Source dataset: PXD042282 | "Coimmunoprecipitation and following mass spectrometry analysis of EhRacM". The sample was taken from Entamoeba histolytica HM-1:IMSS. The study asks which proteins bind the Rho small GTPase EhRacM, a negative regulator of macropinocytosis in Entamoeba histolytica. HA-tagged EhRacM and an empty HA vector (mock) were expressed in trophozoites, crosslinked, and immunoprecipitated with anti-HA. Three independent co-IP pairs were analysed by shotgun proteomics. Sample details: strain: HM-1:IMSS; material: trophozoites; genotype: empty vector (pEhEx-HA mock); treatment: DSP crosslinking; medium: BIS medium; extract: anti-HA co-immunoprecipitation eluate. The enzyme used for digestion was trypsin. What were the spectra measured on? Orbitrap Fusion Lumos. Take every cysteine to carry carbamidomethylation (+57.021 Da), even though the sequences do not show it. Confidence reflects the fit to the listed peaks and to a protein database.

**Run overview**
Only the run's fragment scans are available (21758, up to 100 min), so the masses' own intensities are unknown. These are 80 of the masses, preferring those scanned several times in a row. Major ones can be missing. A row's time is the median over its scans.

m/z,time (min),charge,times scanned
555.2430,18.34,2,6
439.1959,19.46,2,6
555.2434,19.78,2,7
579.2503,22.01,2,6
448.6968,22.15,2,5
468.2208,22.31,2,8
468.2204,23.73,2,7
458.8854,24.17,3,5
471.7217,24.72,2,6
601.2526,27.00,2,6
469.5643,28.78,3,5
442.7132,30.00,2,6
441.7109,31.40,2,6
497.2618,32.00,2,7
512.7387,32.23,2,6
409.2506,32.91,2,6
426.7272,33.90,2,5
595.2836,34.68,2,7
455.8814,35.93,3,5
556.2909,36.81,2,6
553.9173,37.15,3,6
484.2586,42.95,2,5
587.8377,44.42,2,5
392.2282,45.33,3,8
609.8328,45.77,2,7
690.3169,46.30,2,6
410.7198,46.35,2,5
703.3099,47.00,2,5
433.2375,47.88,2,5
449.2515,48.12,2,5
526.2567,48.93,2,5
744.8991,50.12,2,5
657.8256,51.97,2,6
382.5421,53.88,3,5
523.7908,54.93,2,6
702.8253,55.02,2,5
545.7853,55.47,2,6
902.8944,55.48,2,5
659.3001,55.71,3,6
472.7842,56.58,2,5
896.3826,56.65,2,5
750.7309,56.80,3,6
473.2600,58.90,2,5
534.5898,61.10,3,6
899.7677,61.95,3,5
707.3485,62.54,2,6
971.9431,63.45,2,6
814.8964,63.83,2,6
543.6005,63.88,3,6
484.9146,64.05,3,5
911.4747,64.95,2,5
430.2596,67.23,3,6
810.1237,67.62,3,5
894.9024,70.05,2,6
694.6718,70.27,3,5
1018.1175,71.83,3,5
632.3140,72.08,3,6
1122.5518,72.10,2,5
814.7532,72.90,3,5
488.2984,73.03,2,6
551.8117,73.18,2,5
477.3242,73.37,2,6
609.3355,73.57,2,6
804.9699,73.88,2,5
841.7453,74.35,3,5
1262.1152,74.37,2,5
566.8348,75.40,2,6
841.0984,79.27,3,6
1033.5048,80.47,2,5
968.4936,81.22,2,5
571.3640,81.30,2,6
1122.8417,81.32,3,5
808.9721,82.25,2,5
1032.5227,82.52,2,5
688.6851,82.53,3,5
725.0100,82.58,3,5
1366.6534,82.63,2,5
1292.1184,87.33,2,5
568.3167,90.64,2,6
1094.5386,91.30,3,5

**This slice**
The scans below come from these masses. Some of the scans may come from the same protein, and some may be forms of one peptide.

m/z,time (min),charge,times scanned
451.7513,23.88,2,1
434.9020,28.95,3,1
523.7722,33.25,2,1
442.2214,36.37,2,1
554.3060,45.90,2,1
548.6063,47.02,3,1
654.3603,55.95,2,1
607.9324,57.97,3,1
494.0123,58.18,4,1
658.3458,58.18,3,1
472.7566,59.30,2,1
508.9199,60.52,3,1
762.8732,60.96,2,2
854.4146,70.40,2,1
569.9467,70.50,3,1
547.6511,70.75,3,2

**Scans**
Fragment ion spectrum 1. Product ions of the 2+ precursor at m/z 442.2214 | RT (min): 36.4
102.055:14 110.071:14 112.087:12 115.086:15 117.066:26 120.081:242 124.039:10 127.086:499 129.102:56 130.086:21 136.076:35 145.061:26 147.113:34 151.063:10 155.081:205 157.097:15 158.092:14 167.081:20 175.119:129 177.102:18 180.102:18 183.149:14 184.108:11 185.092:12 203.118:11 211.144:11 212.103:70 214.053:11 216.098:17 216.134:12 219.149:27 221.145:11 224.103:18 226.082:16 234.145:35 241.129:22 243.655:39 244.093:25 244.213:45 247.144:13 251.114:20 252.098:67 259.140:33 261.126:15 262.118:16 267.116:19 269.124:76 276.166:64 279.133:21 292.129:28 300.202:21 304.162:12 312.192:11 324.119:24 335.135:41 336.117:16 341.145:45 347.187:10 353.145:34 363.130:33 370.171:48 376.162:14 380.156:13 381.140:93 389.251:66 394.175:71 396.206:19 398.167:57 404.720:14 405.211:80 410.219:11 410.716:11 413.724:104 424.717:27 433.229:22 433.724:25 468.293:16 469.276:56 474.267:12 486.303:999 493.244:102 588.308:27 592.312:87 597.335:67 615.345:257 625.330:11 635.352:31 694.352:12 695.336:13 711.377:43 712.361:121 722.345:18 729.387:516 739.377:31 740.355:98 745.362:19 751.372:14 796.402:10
Likeliest peptide: SGFVVCSK
Certainty: 0.90
Source protein: TNase-like domain-containing protein (EHI_005150, C4M0A8)
Identified fragments: 117.066 = a(2), 120.081 = imm F, 129.102 = y(1)-H2O, 130.086 = y(1)-NH3, 145.061 = b(2), 147.113 = y(1), 216.134 = y(2)-H2O, 234.145 = y(2), 292.129 = b(3), 376.162 = y(3)-H2O, 394.175 = y(3), 493.244 = y(4), 592.312 = y(5), 739.377 = y(6), 796.402 = y(7)

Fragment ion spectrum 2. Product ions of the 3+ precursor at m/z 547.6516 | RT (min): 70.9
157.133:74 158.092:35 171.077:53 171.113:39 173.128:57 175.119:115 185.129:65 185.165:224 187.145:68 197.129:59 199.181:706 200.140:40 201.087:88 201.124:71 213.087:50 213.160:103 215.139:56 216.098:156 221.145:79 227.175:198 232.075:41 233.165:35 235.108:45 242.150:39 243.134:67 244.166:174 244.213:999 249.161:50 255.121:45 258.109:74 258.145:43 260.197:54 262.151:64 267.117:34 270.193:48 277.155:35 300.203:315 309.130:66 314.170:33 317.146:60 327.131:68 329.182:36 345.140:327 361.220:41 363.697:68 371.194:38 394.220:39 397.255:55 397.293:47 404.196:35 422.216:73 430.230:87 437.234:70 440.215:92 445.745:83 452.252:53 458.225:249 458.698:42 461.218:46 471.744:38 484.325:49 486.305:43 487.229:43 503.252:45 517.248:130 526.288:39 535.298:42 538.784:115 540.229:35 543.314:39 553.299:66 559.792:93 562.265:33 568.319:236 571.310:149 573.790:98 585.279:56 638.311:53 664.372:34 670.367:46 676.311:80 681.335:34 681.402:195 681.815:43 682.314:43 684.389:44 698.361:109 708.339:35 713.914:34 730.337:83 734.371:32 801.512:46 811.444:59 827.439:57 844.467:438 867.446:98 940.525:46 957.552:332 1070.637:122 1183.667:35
Likeliest peptide: IISGAEIIYIGNHIK
Certainty: 0.99
Source protein: TNase-like domain-containing protein (EHI_005150, C4M0A8)
Identified fragments: 199.181 = a(2), 216.098 = internal SGA, 227.175 = b(2), 258.109 = internal GAE, 258.145 = internal ISG, 260.197 = y(2), 309.130 = internal GNH, 314.170 = internal AEI, 329.182 = internal ISGA, 345.140 = internal SGAE, 371.194 = internal GAEI, 397.255 = y(3), 422.216 = internal IGNH, 543.314 = a(6), 553.299 = b(6)-H2O, 568.319 = y(5), 571.310 = b(6), 664.372 = y(12)(2+), 681.402 = y(6), 684.389 = b(7), 827.439 = y(7)-NH3, 844.467 = y(7), 940.525 = y(8)-NH3, 957.552 = y(8), 1070.637 = y(9)

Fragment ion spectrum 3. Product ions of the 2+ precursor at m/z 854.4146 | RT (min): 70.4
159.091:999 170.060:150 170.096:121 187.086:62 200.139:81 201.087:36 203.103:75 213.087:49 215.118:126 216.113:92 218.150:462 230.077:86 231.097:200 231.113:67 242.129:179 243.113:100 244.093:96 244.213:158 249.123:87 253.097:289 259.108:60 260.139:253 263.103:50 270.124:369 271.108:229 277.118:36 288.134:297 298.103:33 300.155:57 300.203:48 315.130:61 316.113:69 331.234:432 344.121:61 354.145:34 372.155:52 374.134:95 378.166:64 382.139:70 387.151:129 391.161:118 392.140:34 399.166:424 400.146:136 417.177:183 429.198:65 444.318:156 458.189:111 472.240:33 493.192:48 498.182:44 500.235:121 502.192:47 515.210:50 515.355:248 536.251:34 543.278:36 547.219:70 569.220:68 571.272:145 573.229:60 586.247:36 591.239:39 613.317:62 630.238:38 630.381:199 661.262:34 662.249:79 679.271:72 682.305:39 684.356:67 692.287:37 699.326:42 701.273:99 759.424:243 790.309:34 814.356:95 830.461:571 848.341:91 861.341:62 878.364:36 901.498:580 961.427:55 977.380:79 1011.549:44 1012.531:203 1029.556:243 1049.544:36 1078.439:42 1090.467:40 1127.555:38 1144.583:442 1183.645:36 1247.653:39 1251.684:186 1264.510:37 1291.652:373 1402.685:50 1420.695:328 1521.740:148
Likeliest peptide: WTEFDQAAEDAIIAK
Certainty: 0.99
Source protein: TNase-like domain-containing protein (EHI_005150, C4M0A8)
Identified fragments: 159.091 = imm W, 200.139 = y(2)-H2O, 201.087 = internal AE, 203.103 = internal TE-CO, 213.087 = internal TE-H2O, 218.150 = y(2), 231.097 = internal TE, 244.093 = internal DQ, 249.123 = internal EF-CO, 259.108 = internal EF-H2O, 260.139 = a(2), 263.103 = internal FD, 270.124 = b(2)-H2O, 277.118 = internal EF, 288.134 = b(2), 298.103 = internal AED-H2O, 300.155 = internal DAI, 315.130 = internal DQA, 316.113 = internal AED, 331.234 = y(3), 378.166 = internal TEF, 387.151 = internal AAED, 391.161 = internal FDQ, 399.166 = b(3)-H2O, 417.177 = b(3), 429.198 = internal EDAI, 444.318 = y(4), 493.192 = internal TEFD, 515.355 = y(5), 630.381 = y(6), 661.262 = b(5)-H2O, 679.271 = b(5), 759.424 = y(7), 790.309 = b(6)-NH3, 830.461 = y(8), 861.341 = b(7)-NH3, 878.364 = b(7), 901.498 = y(9), 1011.549 = y(10)-H2O, 1012.531 = y(10)-NH3, 1029.556 = y(10), 1078.439 = b(9), 1127.555 = y(11)-NH3, 1144.583 = y(11), 1264.510 = b(11), 1291.652 = y(12), 1402.685 = y(13)-H2O, 1420.695 = y(13), 1521.740 = y(14)

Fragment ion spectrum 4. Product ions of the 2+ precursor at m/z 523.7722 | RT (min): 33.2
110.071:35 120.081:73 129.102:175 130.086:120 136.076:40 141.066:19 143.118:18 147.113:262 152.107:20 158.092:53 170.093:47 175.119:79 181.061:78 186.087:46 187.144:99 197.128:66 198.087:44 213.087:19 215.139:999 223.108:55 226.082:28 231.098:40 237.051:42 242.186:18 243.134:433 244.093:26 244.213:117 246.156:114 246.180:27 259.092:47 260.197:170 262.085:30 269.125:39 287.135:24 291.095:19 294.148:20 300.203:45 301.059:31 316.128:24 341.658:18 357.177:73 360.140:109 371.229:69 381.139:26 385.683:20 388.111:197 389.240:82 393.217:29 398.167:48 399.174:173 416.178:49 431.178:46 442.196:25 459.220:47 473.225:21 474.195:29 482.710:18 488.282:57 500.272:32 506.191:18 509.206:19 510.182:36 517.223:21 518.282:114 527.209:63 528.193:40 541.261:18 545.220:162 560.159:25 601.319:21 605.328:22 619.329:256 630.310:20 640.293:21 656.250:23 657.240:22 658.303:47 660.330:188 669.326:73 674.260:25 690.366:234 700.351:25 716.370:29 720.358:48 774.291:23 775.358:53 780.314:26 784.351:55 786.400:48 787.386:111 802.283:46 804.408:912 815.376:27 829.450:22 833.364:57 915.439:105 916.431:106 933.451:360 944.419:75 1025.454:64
Likeliest peptide: LENATEEIK
Certainty: 0.99
Source protein: TNase-like domain-containing protein (EHI_005150, C4M0A8)
Identified fragments: 129.102 = y(1)-H2O, 130.086 = y(1)-NH3, 147.113 = y(1), 158.092 = internal NA-CO, 186.087 = internal NA, 213.087 = internal TE-H2O, 215.139 = a(2), 226.082 = internal EN-H2O, 231.098 = internal TE, 242.186 = y(2)-H2O, 243.134 = b(2), 244.093 = internal EN, 259.092 = internal EE, 260.197 = y(2), 269.125 = internal NAT-H2O, 287.135 = internal NAT, 357.177 = b(3), 360.140 = internal TEE, 371.229 = y(3)-H2O, 389.240 = y(3), 416.178 = internal ENAT, 431.178 = internal ATEE, 473.225 = internal TEEI, 500.272 = y(4)-H2O, 518.282 = y(4), 601.319 = y(5)-H2O, 619.329 = y(5), 630.310 = a(6), 640.293 = b(6)-H2O, 658.303 = b(6), 690.366 = y(6), 786.400 = y(7)-H2O, 787.386 = y(7)-NH3, 804.408 = y(7), 915.439 = y(8)-H2O, 916.431 = y(8)-NH3, 933.451 = y(8)

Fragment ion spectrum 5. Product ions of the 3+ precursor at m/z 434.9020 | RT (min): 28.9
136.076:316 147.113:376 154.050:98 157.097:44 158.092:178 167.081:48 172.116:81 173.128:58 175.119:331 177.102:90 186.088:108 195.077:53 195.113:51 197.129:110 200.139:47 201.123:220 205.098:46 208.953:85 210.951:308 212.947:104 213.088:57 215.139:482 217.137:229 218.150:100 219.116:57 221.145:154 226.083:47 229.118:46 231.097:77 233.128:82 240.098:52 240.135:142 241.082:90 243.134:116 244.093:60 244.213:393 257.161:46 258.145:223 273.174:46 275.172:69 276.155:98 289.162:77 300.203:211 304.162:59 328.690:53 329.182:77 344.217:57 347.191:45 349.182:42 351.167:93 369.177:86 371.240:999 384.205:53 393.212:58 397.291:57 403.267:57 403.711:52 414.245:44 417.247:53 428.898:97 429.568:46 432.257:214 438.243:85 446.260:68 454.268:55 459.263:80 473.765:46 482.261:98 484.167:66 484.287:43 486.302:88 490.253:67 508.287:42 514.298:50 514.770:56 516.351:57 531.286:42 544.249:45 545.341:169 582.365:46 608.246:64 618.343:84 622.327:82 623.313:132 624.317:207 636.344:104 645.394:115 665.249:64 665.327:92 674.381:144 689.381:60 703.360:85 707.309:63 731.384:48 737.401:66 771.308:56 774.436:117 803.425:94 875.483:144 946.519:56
Compared with scan 4, the neutral mass is about 256.15 Da heavier. The peaks in common include scan 4's b(2) and y(1). Moved by the same mass: that scan's y(2) to 516.351 (y(4) here), y(3) to 645.394 (y(5) here), y(4) to 774.436 (y(6) here), y(5) to 875.483 (y(7) here), y(6) to 946.519 (y(8) here).
Likeliest peptide: LENATEEIKQK
Certainty: 0.99
Source protein: TNase-like domain-containing protein (EHI_005150, C4M0A8)
Identified fragments: 147.113 = y(1), 215.139 = a(2), 243.134 = b(2), 257.161 = y(2)-H2O, 258.145 = y(2)-NH3, 275.172 = y(2), 329.182 = a(3), 403.267 = y(3), 428.898 = prec-H2O(3+), 438.243 = y(7)(2+), 473.765 = y(8)(2+), 514.770 = b(9)(2+), 516.351 = y(4), 645.394 = y(5), 774.436 = y(6), 875.483 = y(7), 946.519 = y(8)

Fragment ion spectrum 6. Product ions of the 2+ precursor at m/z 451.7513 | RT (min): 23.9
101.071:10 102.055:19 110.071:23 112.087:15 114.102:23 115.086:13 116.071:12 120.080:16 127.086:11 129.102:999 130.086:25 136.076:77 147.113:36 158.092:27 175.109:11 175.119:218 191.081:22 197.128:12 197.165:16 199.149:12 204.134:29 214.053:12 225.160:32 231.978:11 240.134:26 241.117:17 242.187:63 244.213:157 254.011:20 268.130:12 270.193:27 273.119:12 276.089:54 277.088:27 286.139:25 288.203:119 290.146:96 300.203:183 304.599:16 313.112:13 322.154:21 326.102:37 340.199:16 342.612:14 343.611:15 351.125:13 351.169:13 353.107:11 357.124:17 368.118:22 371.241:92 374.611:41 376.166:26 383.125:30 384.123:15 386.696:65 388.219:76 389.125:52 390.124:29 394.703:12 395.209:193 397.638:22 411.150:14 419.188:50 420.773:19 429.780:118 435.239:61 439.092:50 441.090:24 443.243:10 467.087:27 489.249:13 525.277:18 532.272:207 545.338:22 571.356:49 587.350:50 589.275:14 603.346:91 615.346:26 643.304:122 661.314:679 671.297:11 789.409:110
Likeliest peptide: LKELEDR
Certainty: 0.99
Source protein: TNase-like domain-containing protein (EHI_005150, C4M0A8)
Identified fragments: 102.055 = imm E, 112.087 = imm R-NH3, 158.092 = y(1)-NH3, 175.119 = y(1), 225.160 = b(2)-NH3, 242.187 = b(2), 273.119 = y(2)-NH3, 290.146 = y(2), 322.154 = y(5)-H2O(2+), 386.696 = y(6)-NH3(2+), 395.209 = y(6)(2+), 419.188 = y(3), 532.272 = y(4), 643.304 = y(5)-H2O, 661.314 = y(5), 789.409 = y(6)

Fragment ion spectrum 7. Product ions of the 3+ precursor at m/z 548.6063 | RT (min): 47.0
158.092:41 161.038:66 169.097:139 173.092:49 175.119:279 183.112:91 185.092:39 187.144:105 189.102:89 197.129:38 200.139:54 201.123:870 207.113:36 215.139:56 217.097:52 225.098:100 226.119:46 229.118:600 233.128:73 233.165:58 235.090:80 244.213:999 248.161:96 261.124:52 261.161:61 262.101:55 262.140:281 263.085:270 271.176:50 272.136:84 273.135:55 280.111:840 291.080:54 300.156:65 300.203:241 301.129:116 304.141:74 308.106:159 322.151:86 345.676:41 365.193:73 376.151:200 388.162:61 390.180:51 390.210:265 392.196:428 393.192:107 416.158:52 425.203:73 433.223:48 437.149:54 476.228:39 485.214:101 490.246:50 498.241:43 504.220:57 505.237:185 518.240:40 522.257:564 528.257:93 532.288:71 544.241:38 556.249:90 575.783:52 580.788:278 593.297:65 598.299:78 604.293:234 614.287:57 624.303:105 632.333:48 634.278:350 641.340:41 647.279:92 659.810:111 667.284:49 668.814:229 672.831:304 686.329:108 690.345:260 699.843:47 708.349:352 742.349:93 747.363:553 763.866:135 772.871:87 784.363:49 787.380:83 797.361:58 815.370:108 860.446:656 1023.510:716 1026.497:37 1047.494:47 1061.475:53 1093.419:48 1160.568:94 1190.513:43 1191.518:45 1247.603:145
Likeliest peptide: VEAPSHYIIEDTNR
Certainty: 0.99
Source protein: TNase-like domain-containing protein (EHI_005150, C4M0A8)
Identified fragments: 158.092 = y(1)-NH3, 169.097 = internal AP, 175.119 = y(1), 185.092 = internal PS, 201.123 = a(2), 225.098 = internal SH, 229.118 = b(2), 272.136 = y(2)-NH3, 273.135 = internal HY-CO, 300.156 = b(3), 301.129 = internal HY, 304.141 = internal PSH-H2O, 322.151 = internal PSH, 388.162 = internal SHY, 390.210 = y(3), 485.214 = internal PSHY, 505.237 = y(4), 580.788 = y(9)(2+), 598.299 = internal PSHYI, 624.303 = y(10)(2+), 634.278 = y(5), 672.831 = y(11)(2+), 699.843 = y(12)-NH3(2+), 708.349 = y(12)(2+), 747.363 = y(6), 763.866 = y(13)-H2O(2+), 772.871 = y(13)(2+), 784.363 = b(7), 860.446 = y(7), 1023.510 = y(8), 1160.568 = y(9), 1247.603 = y(10)

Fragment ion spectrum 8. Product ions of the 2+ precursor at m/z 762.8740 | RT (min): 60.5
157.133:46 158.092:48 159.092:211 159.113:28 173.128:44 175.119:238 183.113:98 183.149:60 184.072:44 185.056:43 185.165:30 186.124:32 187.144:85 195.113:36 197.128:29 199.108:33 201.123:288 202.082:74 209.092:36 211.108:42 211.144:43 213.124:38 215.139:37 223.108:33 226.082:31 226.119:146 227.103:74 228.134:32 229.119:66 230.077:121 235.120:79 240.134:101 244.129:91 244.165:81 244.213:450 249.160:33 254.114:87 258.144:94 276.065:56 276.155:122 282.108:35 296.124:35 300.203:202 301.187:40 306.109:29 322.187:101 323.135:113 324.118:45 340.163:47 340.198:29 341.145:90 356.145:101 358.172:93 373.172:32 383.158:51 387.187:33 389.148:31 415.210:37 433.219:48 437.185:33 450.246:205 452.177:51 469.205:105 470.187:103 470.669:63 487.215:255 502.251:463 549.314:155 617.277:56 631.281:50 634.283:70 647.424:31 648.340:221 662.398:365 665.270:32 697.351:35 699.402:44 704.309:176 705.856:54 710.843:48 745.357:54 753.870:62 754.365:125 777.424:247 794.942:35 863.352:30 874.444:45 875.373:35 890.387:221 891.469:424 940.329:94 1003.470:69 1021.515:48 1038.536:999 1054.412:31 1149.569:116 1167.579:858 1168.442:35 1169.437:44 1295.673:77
Likeliest peptide: NDKEFNDLVQFR
Certainty: 0.99
Source protein: TNase-like domain-containing protein (EHI_005150, C4M0A8)
Identified fragments: 158.092 = y(1)-NH3, 175.119 = y(1), 201.123 = internal DL-CO, 202.082 = a(2), 228.134 = internal VQ, 229.119 = internal DL, 230.077 = b(2), 240.134 = internal KE-H2O, 244.129 = internal DK, 258.144 = internal KE, 322.187 = y(2), 340.163 = b(3)-H2O, 341.145 = b(3)-NH3, 358.172 = b(3), 373.172 = internal DKE, 433.219 = y(3)-NH3, 450.246 = y(3), 469.205 = b(4)-H2O, 470.187 = b(4)-NH3, 487.215 = b(4), 549.314 = y(4), 634.283 = b(5), 648.340 = y(10)(2+), 662.398 = y(5), 705.856 = y(11)(2+), 753.870 = prec-H2O(2+), 754.365 = prec-NH3(2+), 777.424 = y(6), 863.352 = b(7), 874.444 = y(7)-NH3, 891.469 = y(7), 1021.515 = y(8)-NH3, 1038.536 = y(8), 1149.569 = y(9)-H2O, 1167.579 = y(9), 1295.673 = y(10)

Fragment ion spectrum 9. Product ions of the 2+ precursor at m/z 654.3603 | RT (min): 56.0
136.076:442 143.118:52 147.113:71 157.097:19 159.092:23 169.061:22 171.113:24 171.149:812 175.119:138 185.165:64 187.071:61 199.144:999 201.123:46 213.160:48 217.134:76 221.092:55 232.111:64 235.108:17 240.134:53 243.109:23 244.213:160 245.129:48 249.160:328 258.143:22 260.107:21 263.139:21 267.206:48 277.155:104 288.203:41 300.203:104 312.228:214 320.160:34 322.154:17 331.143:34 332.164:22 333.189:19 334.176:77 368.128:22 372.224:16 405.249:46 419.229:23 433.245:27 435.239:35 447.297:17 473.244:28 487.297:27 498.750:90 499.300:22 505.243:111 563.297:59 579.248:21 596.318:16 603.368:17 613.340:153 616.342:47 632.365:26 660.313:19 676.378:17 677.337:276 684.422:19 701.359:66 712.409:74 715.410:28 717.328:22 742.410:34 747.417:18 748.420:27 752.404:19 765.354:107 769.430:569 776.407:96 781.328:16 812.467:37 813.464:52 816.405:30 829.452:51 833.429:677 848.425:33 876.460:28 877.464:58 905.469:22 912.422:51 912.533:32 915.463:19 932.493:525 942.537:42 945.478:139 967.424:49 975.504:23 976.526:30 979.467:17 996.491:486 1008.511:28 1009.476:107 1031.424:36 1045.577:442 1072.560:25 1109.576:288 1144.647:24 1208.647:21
Likeliest peptide: VVLYGVNQM(ox)LR
Certainty: 0.99
Source protein: TNase-like domain-containing protein (EHI_005150, C4M0A8)
Identified fragments: 136.076 = imm Y, 157.097 = internal GV, 171.149 = a(2), 175.119 = y(1), 185.165 = internal VL-CO, 199.144 = b(2), 213.160 = internal VL, 243.109 = internal NQ, 249.160 = internal LY-CO, 277.155 = internal LY, 288.203 = y(2), 312.228 = b(3), 320.160 = internal YGV, 334.176 = internal LYG, 433.245 = internal VLYG, 435.239 = y(3), 498.750 = y(8)(2+), 499.300 = y(4)-CH4SO, 563.297 = y(4), 596.318 = y(10)-NH3(2+), 613.340 = y(5)-CH4SO, 660.313 = y(5)-NH3, 677.337 = y(5), 712.409 = y(6)-CH4SO, 769.430 = y(7)-CH4SO, 776.407 = y(6), 816.405 = y(7)-NH3, 833.429 = y(7), 932.493 = y(8)-CH4SO, 979.467 = y(8)-NH3, 996.491 = y(8), 1045.577 = y(9)-CH4SO, 1109.576 = y(9), 1144.647 = y(10)-CH4SO, 1208.647 = y(10)
Probably co-isolated: YGM(ox)LNVEAGIAR, charge 2, m/z 655.33; its peaks: 221.092 = b(2), 368.128 = b(3), 487.297 = y(5), 616.342 = y(6), 715.410 = y(7), 829.452 = y(8), 942.537 = y(9)

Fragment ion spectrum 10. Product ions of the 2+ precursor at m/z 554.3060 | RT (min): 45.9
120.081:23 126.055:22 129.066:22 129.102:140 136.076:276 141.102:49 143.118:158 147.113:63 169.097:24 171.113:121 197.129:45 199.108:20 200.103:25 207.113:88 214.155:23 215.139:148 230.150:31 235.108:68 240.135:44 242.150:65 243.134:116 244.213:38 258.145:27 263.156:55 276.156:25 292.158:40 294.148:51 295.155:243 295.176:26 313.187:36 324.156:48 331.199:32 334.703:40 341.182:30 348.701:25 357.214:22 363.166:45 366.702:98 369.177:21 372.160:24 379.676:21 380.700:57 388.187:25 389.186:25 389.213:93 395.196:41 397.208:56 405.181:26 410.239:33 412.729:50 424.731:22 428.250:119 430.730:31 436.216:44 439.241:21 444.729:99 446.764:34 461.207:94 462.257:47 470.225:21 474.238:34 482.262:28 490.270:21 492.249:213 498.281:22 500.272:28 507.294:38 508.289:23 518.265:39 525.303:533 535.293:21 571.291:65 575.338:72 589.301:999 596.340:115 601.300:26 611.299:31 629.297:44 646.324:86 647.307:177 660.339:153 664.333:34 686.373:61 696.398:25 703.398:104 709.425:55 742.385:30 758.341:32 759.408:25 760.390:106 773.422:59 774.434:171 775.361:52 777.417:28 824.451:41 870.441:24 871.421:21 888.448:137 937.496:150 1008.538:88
Likeliest peptide: VAYAQLSVEK
Certainty: 0.99
Source protein: TNase-like domain-containing protein (EHI_005150, C4M0A8)
Identified fragments: 129.102 = y(1)-H2O, 136.076 = imm Y, 143.118 = a(2), 147.113 = y(1), 171.113 = b(2), 258.145 = y(2)-H2O, 276.156 = y(2), 357.214 = y(3)-H2O, 462.257 = y(4), 575.338 = y(5), 686.373 = y(6)-NH3, 703.398 = y(6), 774.434 = y(7), 937.496 = y(8), 1008.538 = y(9)
Probably co-isolated: LEKEM(ox)IQLAPPTM(ox)K, charge 3, m/z 554.29; its peaks: 243.134 = b(2), 294.148 = y(2), 395.196 = y(3), 492.249 = y(4), 500.272 = b(4), 589.301 = y(5), 647.307 = b(5), 660.339 = y(6), 760.390 = b(6), 773.422 = y(7), 888.448 = b(7)

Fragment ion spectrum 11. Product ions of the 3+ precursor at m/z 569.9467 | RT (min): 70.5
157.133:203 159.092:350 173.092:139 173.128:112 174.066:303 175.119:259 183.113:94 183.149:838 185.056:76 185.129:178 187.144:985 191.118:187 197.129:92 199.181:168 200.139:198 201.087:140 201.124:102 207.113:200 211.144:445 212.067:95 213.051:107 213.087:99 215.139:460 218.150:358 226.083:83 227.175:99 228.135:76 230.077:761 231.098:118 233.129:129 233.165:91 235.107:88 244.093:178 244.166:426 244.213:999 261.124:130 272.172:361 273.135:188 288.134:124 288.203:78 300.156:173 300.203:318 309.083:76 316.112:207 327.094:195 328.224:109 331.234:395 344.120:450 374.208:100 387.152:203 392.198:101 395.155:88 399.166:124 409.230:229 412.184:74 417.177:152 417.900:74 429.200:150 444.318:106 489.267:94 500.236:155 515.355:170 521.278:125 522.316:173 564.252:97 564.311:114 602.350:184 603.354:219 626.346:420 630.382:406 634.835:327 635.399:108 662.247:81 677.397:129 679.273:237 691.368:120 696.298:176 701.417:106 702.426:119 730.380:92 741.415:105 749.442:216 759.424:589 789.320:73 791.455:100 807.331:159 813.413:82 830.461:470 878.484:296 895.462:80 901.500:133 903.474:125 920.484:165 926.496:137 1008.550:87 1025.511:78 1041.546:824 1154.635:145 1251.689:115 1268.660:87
The same neutral mass as scan 3, in a different charge state and at about the same time. Recurring here: that scan's y(2), y(3), y(4), y(5), y(6), y(7), y(8) and y(9).
Likeliest peptide: WTEFDQAAEDAIIAK
Certainty: 0.99
Source protein: TNase-like domain-containing protein (EHI_005150, C4M0A8)
Identified fragments: 159.092 = imm W, 200.139 = y(2)-H2O, 201.124 = y(2)-NH3, 218.150 = y(2), 288.134 = b(2), 331.234 = y(3), 399.166 = b(3)-H2O, 417.177 = b(3), 444.318 = y(4), 515.355 = y(5), 630.382 = y(6), 679.273 = b(5), 741.415 = y(7)-H2O, 759.424 = y(7), 789.320 = b(6)-H2O, 807.331 = b(6), 830.461 = y(8), 901.500 = y(9)

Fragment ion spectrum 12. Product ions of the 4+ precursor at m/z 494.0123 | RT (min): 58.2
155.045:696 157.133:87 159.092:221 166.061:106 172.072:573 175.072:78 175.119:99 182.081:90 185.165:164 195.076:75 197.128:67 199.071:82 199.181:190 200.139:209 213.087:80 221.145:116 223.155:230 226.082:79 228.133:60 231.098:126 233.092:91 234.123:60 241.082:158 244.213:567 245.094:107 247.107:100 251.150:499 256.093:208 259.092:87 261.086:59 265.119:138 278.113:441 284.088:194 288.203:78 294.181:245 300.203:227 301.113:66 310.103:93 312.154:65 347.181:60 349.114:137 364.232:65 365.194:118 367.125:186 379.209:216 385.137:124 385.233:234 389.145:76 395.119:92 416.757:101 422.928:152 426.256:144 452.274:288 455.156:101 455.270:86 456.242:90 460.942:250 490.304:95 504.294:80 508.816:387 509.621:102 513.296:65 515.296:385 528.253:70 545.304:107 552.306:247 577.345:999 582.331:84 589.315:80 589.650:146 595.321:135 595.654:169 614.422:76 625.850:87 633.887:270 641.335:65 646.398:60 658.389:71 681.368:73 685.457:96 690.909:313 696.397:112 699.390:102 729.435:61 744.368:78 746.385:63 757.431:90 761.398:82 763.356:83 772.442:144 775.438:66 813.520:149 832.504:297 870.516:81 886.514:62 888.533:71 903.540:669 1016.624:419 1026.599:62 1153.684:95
Likeliest peptide: GNEEYNIHLASVRPVFK
Certainty: 0.99
Source protein: TNase-like domain-containing protein (EHI_005150, C4M0A8)
Identified fragments: 155.045 = b(2)-NH3, 172.072 = b(2), 197.128 = y(3)(2+), 200.139 = internal NI-CO, 223.155 = internal IH-CO, 228.133 = internal NI, 231.098 = internal EE-CO, 241.082 = internal EE-H2O, 251.150 = internal IH, 259.092 = internal EE, 278.113 = internal YN, 284.088 = b(3)-NH3, 294.181 = y(2), 301.113 = b(3), 364.232 = internal IHL, 365.194 = internal NIH, 385.233 = y(10)(3+), 416.757 = y(7)(2+), 422.928 = y(11)(3+), 452.274 = y(8)(2+), 460.942 = y(12)(3+), 490.304 = y(4), 508.816 = y(9)(2+), 515.296 = y(13)(3+), 528.253 = internal YNIH, 577.345 = y(10)(2+), 633.887 = y(11)(2+), 646.398 = y(5), 690.909 = y(12)(2+), 772.442 = y(13)(2+), 832.504 = y(7), 886.514 = y(8)-NH3, 903.540 = y(8), 1016.624 = y(9), 1153.684 = y(10)

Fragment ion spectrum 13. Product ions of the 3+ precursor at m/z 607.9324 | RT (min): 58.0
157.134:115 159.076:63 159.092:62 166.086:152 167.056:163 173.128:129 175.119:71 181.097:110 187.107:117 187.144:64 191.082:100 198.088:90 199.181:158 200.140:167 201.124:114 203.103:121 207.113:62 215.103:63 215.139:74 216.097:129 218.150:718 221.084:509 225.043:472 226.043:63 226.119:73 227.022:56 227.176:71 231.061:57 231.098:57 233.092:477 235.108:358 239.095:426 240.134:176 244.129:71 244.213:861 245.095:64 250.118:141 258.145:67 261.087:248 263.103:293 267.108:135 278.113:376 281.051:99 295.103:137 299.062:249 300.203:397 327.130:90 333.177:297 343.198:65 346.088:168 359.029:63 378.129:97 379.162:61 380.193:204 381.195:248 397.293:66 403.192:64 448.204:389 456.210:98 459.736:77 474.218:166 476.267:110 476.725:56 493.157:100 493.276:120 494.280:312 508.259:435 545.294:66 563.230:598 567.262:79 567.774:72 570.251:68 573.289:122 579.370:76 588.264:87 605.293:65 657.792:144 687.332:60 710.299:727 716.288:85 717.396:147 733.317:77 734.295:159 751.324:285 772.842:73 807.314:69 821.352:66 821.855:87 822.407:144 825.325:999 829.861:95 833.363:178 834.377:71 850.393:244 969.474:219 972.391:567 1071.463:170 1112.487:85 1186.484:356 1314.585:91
Likeliest peptide: YNTEKDVFDFDDDAK
Certainty: 0.99
Source protein: TNase-like domain-containing protein (EHI_005150, C4M0A8)
Identified fragments: 200.140 = y(2)-H2O, 201.124 = y(2)-NH3, 218.150 = y(2), 250.118 = a(2), 261.087 = b(2)-NH3, 278.113 = b(2), 333.177 = y(3), 343.198 = internal KDV, 346.088 = internal DDD, 378.129 = internal DFD, 379.162 = b(3), 448.204 = y(4), 474.218 = internal TEKD, 493.157 = internal DFDD, 563.230 = y(5), 657.792 = y(11)(2+), 710.299 = y(6), 733.317 = b(6)-H2O, 734.295 = b(6)-NH3, 751.324 = b(6), 772.842 = y(13)(2+), 807.314 = y(7)-H2O, 821.352 = y(14)-NH3(2+), 821.855 = y(14)-NH3(2+) 13C, 825.325 = y(7), 829.861 = y(14)(2+), 833.363 = b(7)-NH3, 850.393 = b(7), 972.391 = y(8), 1071.463 = y(9), 1112.487 = b(9), 1186.484 = y(10), 1314.585 = y(11)

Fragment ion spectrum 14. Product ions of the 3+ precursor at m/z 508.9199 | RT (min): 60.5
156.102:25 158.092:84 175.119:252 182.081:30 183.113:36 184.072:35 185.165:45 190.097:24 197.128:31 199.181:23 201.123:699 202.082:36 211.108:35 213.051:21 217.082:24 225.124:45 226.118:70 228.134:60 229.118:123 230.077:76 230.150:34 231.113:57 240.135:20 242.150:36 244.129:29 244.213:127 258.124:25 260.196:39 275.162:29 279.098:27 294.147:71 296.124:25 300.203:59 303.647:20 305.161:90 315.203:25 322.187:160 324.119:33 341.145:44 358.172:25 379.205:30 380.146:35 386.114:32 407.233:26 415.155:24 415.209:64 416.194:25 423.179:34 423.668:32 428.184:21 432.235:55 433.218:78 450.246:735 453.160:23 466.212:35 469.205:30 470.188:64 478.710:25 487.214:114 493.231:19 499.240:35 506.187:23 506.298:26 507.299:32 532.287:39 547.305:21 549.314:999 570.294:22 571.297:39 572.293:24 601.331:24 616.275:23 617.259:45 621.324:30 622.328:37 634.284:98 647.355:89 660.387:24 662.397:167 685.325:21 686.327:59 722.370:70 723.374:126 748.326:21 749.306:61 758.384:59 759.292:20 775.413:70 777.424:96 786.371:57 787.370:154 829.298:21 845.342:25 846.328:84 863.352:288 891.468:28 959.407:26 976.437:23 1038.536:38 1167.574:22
The same neutral mass as scan 8, at another charge and at about the same time. The peaks in common include scan 8's y(2), y(3), y(4), y(5), y(6), y(7), y(8) and y(9).
Likeliest peptide: NDKEFNDLVQFR
Certainty: 0.99
Source protein: TNase-like domain-containing protein (EHI_005150, C4M0A8)
Identified fragments: 158.092 = y(1)-NH3, 175.119 = y(1), 201.123 = internal DL-CO, 202.082 = a(2), 213.051 = b(2)-NH3, 228.134 = internal VQ, 229.118 = internal DL, 230.077 = b(2), 244.129 = internal DK, 275.162 = y(4)(2+), 305.161 = y(2)-NH3, 322.187 = y(2), 341.145 = b(3)-NH3, 358.172 = b(3), 423.179 = b(7)-H2O(2+), 423.668 = b(7)-NH3(2+), 432.235 = y(3)-H2O, 433.218 = y(3)-NH3, 450.246 = y(3), 469.205 = b(4)-H2O, 470.188 = b(4)-NH3, 487.214 = b(4), 506.187 = internal EFND, 532.287 = y(4)-NH3, 549.314 = y(4), 616.275 = b(5)-H2O, 617.259 = b(5)-NH3, 634.284 = b(5), 662.397 = y(5), 748.326 = b(6), 777.424 = y(6), 845.342 = b(7)-H2O, 846.328 = b(7)-NH3, 863.352 = b(7), 891.468 = y(7), 959.407 = b(8)-NH3, 976.437 = b(8), 1038.536 = y(8), 1167.574 = y(9)

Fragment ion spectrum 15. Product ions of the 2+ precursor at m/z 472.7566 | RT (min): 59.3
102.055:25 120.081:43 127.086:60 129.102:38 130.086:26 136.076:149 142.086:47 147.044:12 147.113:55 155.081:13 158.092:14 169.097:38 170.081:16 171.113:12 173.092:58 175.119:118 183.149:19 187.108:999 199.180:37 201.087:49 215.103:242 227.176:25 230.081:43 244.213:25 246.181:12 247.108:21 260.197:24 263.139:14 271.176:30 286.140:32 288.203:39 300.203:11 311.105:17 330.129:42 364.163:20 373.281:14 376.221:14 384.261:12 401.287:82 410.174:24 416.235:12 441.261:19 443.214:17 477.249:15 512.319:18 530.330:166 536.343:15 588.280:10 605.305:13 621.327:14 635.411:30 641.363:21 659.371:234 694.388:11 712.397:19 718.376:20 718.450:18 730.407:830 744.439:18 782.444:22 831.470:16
Likeliest peptide: DVAEELLR
Certainty: 0.99
Source protein: TNase-like domain-containing protein (EHI_005150, C4M0A8)
Identified fragments: 102.055 = imm E, 158.092 = y(1)-NH3, 171.113 = internal VA, 173.092 = internal AE-CO, 175.119 = y(1), 187.108 = a(2), 199.180 = internal LL-CO, 201.087 = internal AE, 215.103 = b(2), 227.176 = internal LL, 271.176 = y(2)-NH3, 286.140 = b(3), 288.203 = y(2), 330.129 = internal AEE, 384.261 = y(3)-NH3, 401.287 = y(3), 443.214 = internal AEEL, 512.319 = y(4)-H2O, 530.330 = y(4), 641.363 = y(5)-H2O, 659.371 = y(5), 712.397 = y(6)-H2O, 730.407 = y(6)
Probably co-isolated: YM(ox)VYLLK, charge 2, m/z 473.26; its peaks: 147.113 = y(1), 260.197 = y(2), 311.105 = b(2), 373.281 = y(3), 410.174 = b(3), 536.343 = y(4), 635.411 = y(5), 782.444 = y(6)

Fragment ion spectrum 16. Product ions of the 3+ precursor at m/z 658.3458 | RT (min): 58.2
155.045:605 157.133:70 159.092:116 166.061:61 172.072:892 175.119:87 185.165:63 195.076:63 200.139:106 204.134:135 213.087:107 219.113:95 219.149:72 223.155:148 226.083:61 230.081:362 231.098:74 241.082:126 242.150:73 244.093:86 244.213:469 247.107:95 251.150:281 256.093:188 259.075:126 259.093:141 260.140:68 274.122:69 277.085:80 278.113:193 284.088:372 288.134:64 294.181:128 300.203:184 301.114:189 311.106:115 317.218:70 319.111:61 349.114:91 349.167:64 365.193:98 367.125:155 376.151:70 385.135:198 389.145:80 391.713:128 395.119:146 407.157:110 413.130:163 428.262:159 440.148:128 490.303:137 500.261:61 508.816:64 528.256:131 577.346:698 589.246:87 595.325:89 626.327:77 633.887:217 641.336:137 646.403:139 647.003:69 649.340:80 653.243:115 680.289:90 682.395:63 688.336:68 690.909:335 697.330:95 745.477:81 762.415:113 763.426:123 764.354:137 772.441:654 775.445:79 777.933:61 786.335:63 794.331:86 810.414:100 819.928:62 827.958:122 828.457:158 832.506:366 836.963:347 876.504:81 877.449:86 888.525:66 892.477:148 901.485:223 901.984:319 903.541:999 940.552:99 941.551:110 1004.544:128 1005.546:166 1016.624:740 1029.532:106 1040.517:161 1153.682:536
Same neutral mass as scan 12, at another charge and at about the same time. Recurring here: that scan's y(8), y(9), y(9)(2+), y(10), y(10)(2+), y(11)(2+), y(12)(2+) and y(13)(2+).
Likeliest peptide: GNEEYNIHLASVRPVFK
Certainty: 0.99
Source protein: TNase-like domain-containing protein (EHI_005150, C4M0A8)
Identified fragments: 155.045 = b(2)-NH3, 172.072 = b(2), 223.155 = internal IH-CO, 226.083 = internal NE-H2O, 231.098 = internal EE-CO, 241.082 = internal EE-H2O, 244.093 = internal NE, 251.150 = internal IH, 259.093 = internal EE, 278.113 = internal YN, 284.088 = b(3)-NH3, 294.181 = y(2), 301.114 = b(3), 365.193 = internal NIH, 389.145 = internal EYN-H2O, 407.157 = internal EYN, 413.130 = b(4)-NH3, 490.303 = y(4), 508.816 = y(9)(2+), 528.256 = internal YNIH, 577.346 = y(10)(2+), 633.887 = y(11)(2+), 646.403 = y(5), 682.395 = y(12)-NH3(2+), 690.909 = y(12)(2+), 745.477 = y(6), 772.441 = y(13)(2+), 827.958 = y(14)-H2O(2+), 828.457 = y(14)-NH3(2+), 832.506 = y(7), 836.963 = y(14)(2+), 892.477 = y(15)-H2O(2+), 901.485 = y(15)(2+), 901.984 = y(15)(2+) 13C, 903.541 = y(8), 1016.624 = y(9), 1153.682 = y(10)

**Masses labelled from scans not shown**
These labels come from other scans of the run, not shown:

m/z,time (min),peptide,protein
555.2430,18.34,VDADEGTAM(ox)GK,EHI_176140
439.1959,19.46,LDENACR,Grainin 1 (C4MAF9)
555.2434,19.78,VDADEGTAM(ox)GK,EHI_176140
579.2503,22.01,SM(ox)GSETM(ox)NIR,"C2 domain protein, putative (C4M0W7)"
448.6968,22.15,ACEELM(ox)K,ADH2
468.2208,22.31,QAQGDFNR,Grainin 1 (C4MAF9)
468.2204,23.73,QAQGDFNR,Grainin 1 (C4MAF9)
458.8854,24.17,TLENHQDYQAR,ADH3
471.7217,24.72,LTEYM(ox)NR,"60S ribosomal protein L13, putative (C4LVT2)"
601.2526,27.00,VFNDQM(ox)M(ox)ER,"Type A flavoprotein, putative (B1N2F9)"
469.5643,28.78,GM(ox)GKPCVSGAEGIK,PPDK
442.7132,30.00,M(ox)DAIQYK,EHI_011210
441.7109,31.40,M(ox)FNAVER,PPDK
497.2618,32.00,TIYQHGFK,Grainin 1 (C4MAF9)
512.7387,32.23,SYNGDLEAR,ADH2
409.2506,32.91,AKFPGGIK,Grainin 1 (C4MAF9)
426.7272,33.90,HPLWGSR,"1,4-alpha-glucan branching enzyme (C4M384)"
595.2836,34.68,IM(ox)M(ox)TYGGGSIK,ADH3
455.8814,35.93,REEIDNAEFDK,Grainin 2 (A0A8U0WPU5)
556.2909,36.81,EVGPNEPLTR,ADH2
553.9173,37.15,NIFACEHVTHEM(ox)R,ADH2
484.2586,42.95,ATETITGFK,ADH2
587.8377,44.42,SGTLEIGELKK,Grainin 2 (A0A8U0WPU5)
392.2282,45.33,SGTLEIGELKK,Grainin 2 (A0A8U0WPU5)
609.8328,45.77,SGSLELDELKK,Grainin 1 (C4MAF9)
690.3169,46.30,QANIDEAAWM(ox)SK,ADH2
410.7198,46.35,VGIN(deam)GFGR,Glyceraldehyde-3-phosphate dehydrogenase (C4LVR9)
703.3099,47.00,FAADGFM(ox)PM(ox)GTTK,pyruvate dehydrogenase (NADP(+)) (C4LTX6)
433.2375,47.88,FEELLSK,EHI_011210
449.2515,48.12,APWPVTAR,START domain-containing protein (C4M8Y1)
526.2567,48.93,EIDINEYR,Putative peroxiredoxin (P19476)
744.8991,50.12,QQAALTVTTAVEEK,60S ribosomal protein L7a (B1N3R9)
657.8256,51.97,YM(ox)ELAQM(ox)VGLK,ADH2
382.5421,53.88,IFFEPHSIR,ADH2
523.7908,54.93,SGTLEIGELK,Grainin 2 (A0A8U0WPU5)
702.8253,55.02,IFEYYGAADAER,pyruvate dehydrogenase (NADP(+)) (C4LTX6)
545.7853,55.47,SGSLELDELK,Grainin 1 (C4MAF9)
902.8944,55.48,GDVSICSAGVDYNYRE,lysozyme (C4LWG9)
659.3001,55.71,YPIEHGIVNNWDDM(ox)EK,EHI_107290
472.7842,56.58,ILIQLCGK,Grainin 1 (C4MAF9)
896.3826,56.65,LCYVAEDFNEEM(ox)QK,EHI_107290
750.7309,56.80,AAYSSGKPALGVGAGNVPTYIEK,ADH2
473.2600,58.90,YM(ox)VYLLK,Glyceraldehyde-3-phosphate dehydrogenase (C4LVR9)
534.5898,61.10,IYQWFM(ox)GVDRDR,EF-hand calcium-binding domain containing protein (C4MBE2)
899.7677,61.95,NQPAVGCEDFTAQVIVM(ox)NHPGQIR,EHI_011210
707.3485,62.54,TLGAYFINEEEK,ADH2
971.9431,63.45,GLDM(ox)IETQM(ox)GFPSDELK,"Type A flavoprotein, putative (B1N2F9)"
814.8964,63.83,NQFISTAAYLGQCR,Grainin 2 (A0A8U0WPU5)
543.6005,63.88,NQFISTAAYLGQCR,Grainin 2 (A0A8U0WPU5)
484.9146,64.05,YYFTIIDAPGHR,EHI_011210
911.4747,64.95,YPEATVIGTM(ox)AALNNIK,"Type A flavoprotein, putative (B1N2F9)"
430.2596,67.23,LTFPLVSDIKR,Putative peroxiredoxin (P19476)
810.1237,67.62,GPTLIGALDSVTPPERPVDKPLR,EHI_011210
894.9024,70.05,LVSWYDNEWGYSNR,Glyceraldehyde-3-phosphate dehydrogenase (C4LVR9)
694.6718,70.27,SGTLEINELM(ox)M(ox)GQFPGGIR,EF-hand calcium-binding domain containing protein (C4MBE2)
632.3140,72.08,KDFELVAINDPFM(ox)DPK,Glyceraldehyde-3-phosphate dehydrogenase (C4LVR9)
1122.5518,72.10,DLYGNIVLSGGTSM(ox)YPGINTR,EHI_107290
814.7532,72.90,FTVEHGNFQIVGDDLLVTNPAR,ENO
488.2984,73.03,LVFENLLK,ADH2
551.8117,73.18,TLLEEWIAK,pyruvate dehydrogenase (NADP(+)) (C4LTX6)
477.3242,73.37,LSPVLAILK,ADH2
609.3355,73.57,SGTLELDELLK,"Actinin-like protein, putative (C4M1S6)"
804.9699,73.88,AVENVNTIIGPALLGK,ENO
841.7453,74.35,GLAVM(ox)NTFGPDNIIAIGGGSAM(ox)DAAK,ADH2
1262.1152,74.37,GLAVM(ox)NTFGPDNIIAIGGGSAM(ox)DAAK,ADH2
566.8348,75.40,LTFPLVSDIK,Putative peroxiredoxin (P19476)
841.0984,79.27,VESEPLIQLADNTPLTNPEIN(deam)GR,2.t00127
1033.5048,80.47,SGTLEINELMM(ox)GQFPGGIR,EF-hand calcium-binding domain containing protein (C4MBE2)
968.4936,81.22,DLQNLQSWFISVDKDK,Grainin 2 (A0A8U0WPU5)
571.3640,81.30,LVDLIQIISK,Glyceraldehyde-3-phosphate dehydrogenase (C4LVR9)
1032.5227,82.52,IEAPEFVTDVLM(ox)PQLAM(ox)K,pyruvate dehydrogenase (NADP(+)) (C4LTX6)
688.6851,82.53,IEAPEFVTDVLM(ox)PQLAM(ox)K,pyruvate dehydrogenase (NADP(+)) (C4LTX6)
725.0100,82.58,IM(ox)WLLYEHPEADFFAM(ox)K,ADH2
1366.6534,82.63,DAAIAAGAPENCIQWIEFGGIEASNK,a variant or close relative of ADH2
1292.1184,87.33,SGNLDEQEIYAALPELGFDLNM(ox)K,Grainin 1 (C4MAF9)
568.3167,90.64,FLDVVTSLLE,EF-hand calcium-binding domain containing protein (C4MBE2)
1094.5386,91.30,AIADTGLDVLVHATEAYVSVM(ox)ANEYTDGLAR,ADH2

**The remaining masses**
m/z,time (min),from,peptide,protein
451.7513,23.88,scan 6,LKELEDR,TNase-like domain-containing protein (C4M0A8)
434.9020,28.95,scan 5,LENATEEIKQK,TNase-like domain-containing protein (C4M0A8)
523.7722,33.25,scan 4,LENATEEIK,TNase-like domain-containing protein (C4M0A8)
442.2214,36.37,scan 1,SGFVVCSK,TNase-like domain-containing protein (C4M0A8)
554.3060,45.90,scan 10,VAYAQLSVEK,TNase-like domain-containing protein (C4M0A8)
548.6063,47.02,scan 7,VEAPSHYIIEDTNR,TNase-like domain-containing protein (C4M0A8)
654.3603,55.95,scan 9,VVLYGVNQM(ox)LR,TNase-like domain-containing protein (C4M0A8)
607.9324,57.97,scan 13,YNTEKDVFDFDDDAK,TNase-like domain-containing protein (C4M0A8)
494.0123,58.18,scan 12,GNEEYNIHLASVRPVFK,TNase-like domain-containing protein (C4M0A8)
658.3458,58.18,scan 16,GNEEYNIHLASVRPVFK,TNase-like domain-containing protein (C4M0A8)
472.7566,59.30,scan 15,DVAEELLR,TNase-like domain-containing protein (C4M0A8)
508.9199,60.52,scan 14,NDKEFNDLVQFR,TNase-like domain-containing protein (C4M0A8)
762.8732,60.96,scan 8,NDKEFNDLVQFR,TNase-like domain-containing protein (C4M0A8)
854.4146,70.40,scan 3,WTEFDQAAEDAIIAK,TNase-like domain-containing protein (C4M0A8)
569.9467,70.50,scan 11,WTEFDQAAEDAIIAK,TNase-like domain-containing protein (C4M0A8)
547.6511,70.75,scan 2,IISGAEIIYIGNHIK,TNase-like domain-containing protein (C4M0A8)
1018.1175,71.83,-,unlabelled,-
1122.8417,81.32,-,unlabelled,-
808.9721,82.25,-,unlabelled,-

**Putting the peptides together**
- Scans 1, 2, 3, 4, 5, 6, 7, 8, 9, 10, 11, 12, 13, 14, 15 and 16: 13 peptides of TNase-like domain-containing protein (EHI_005150, C4M0A8). These scans cover residues 194-207, 212-237, 263-272, 274-300, 316-330, 335-341, 347-361, 365-381 and 383-394 of its 861 residues.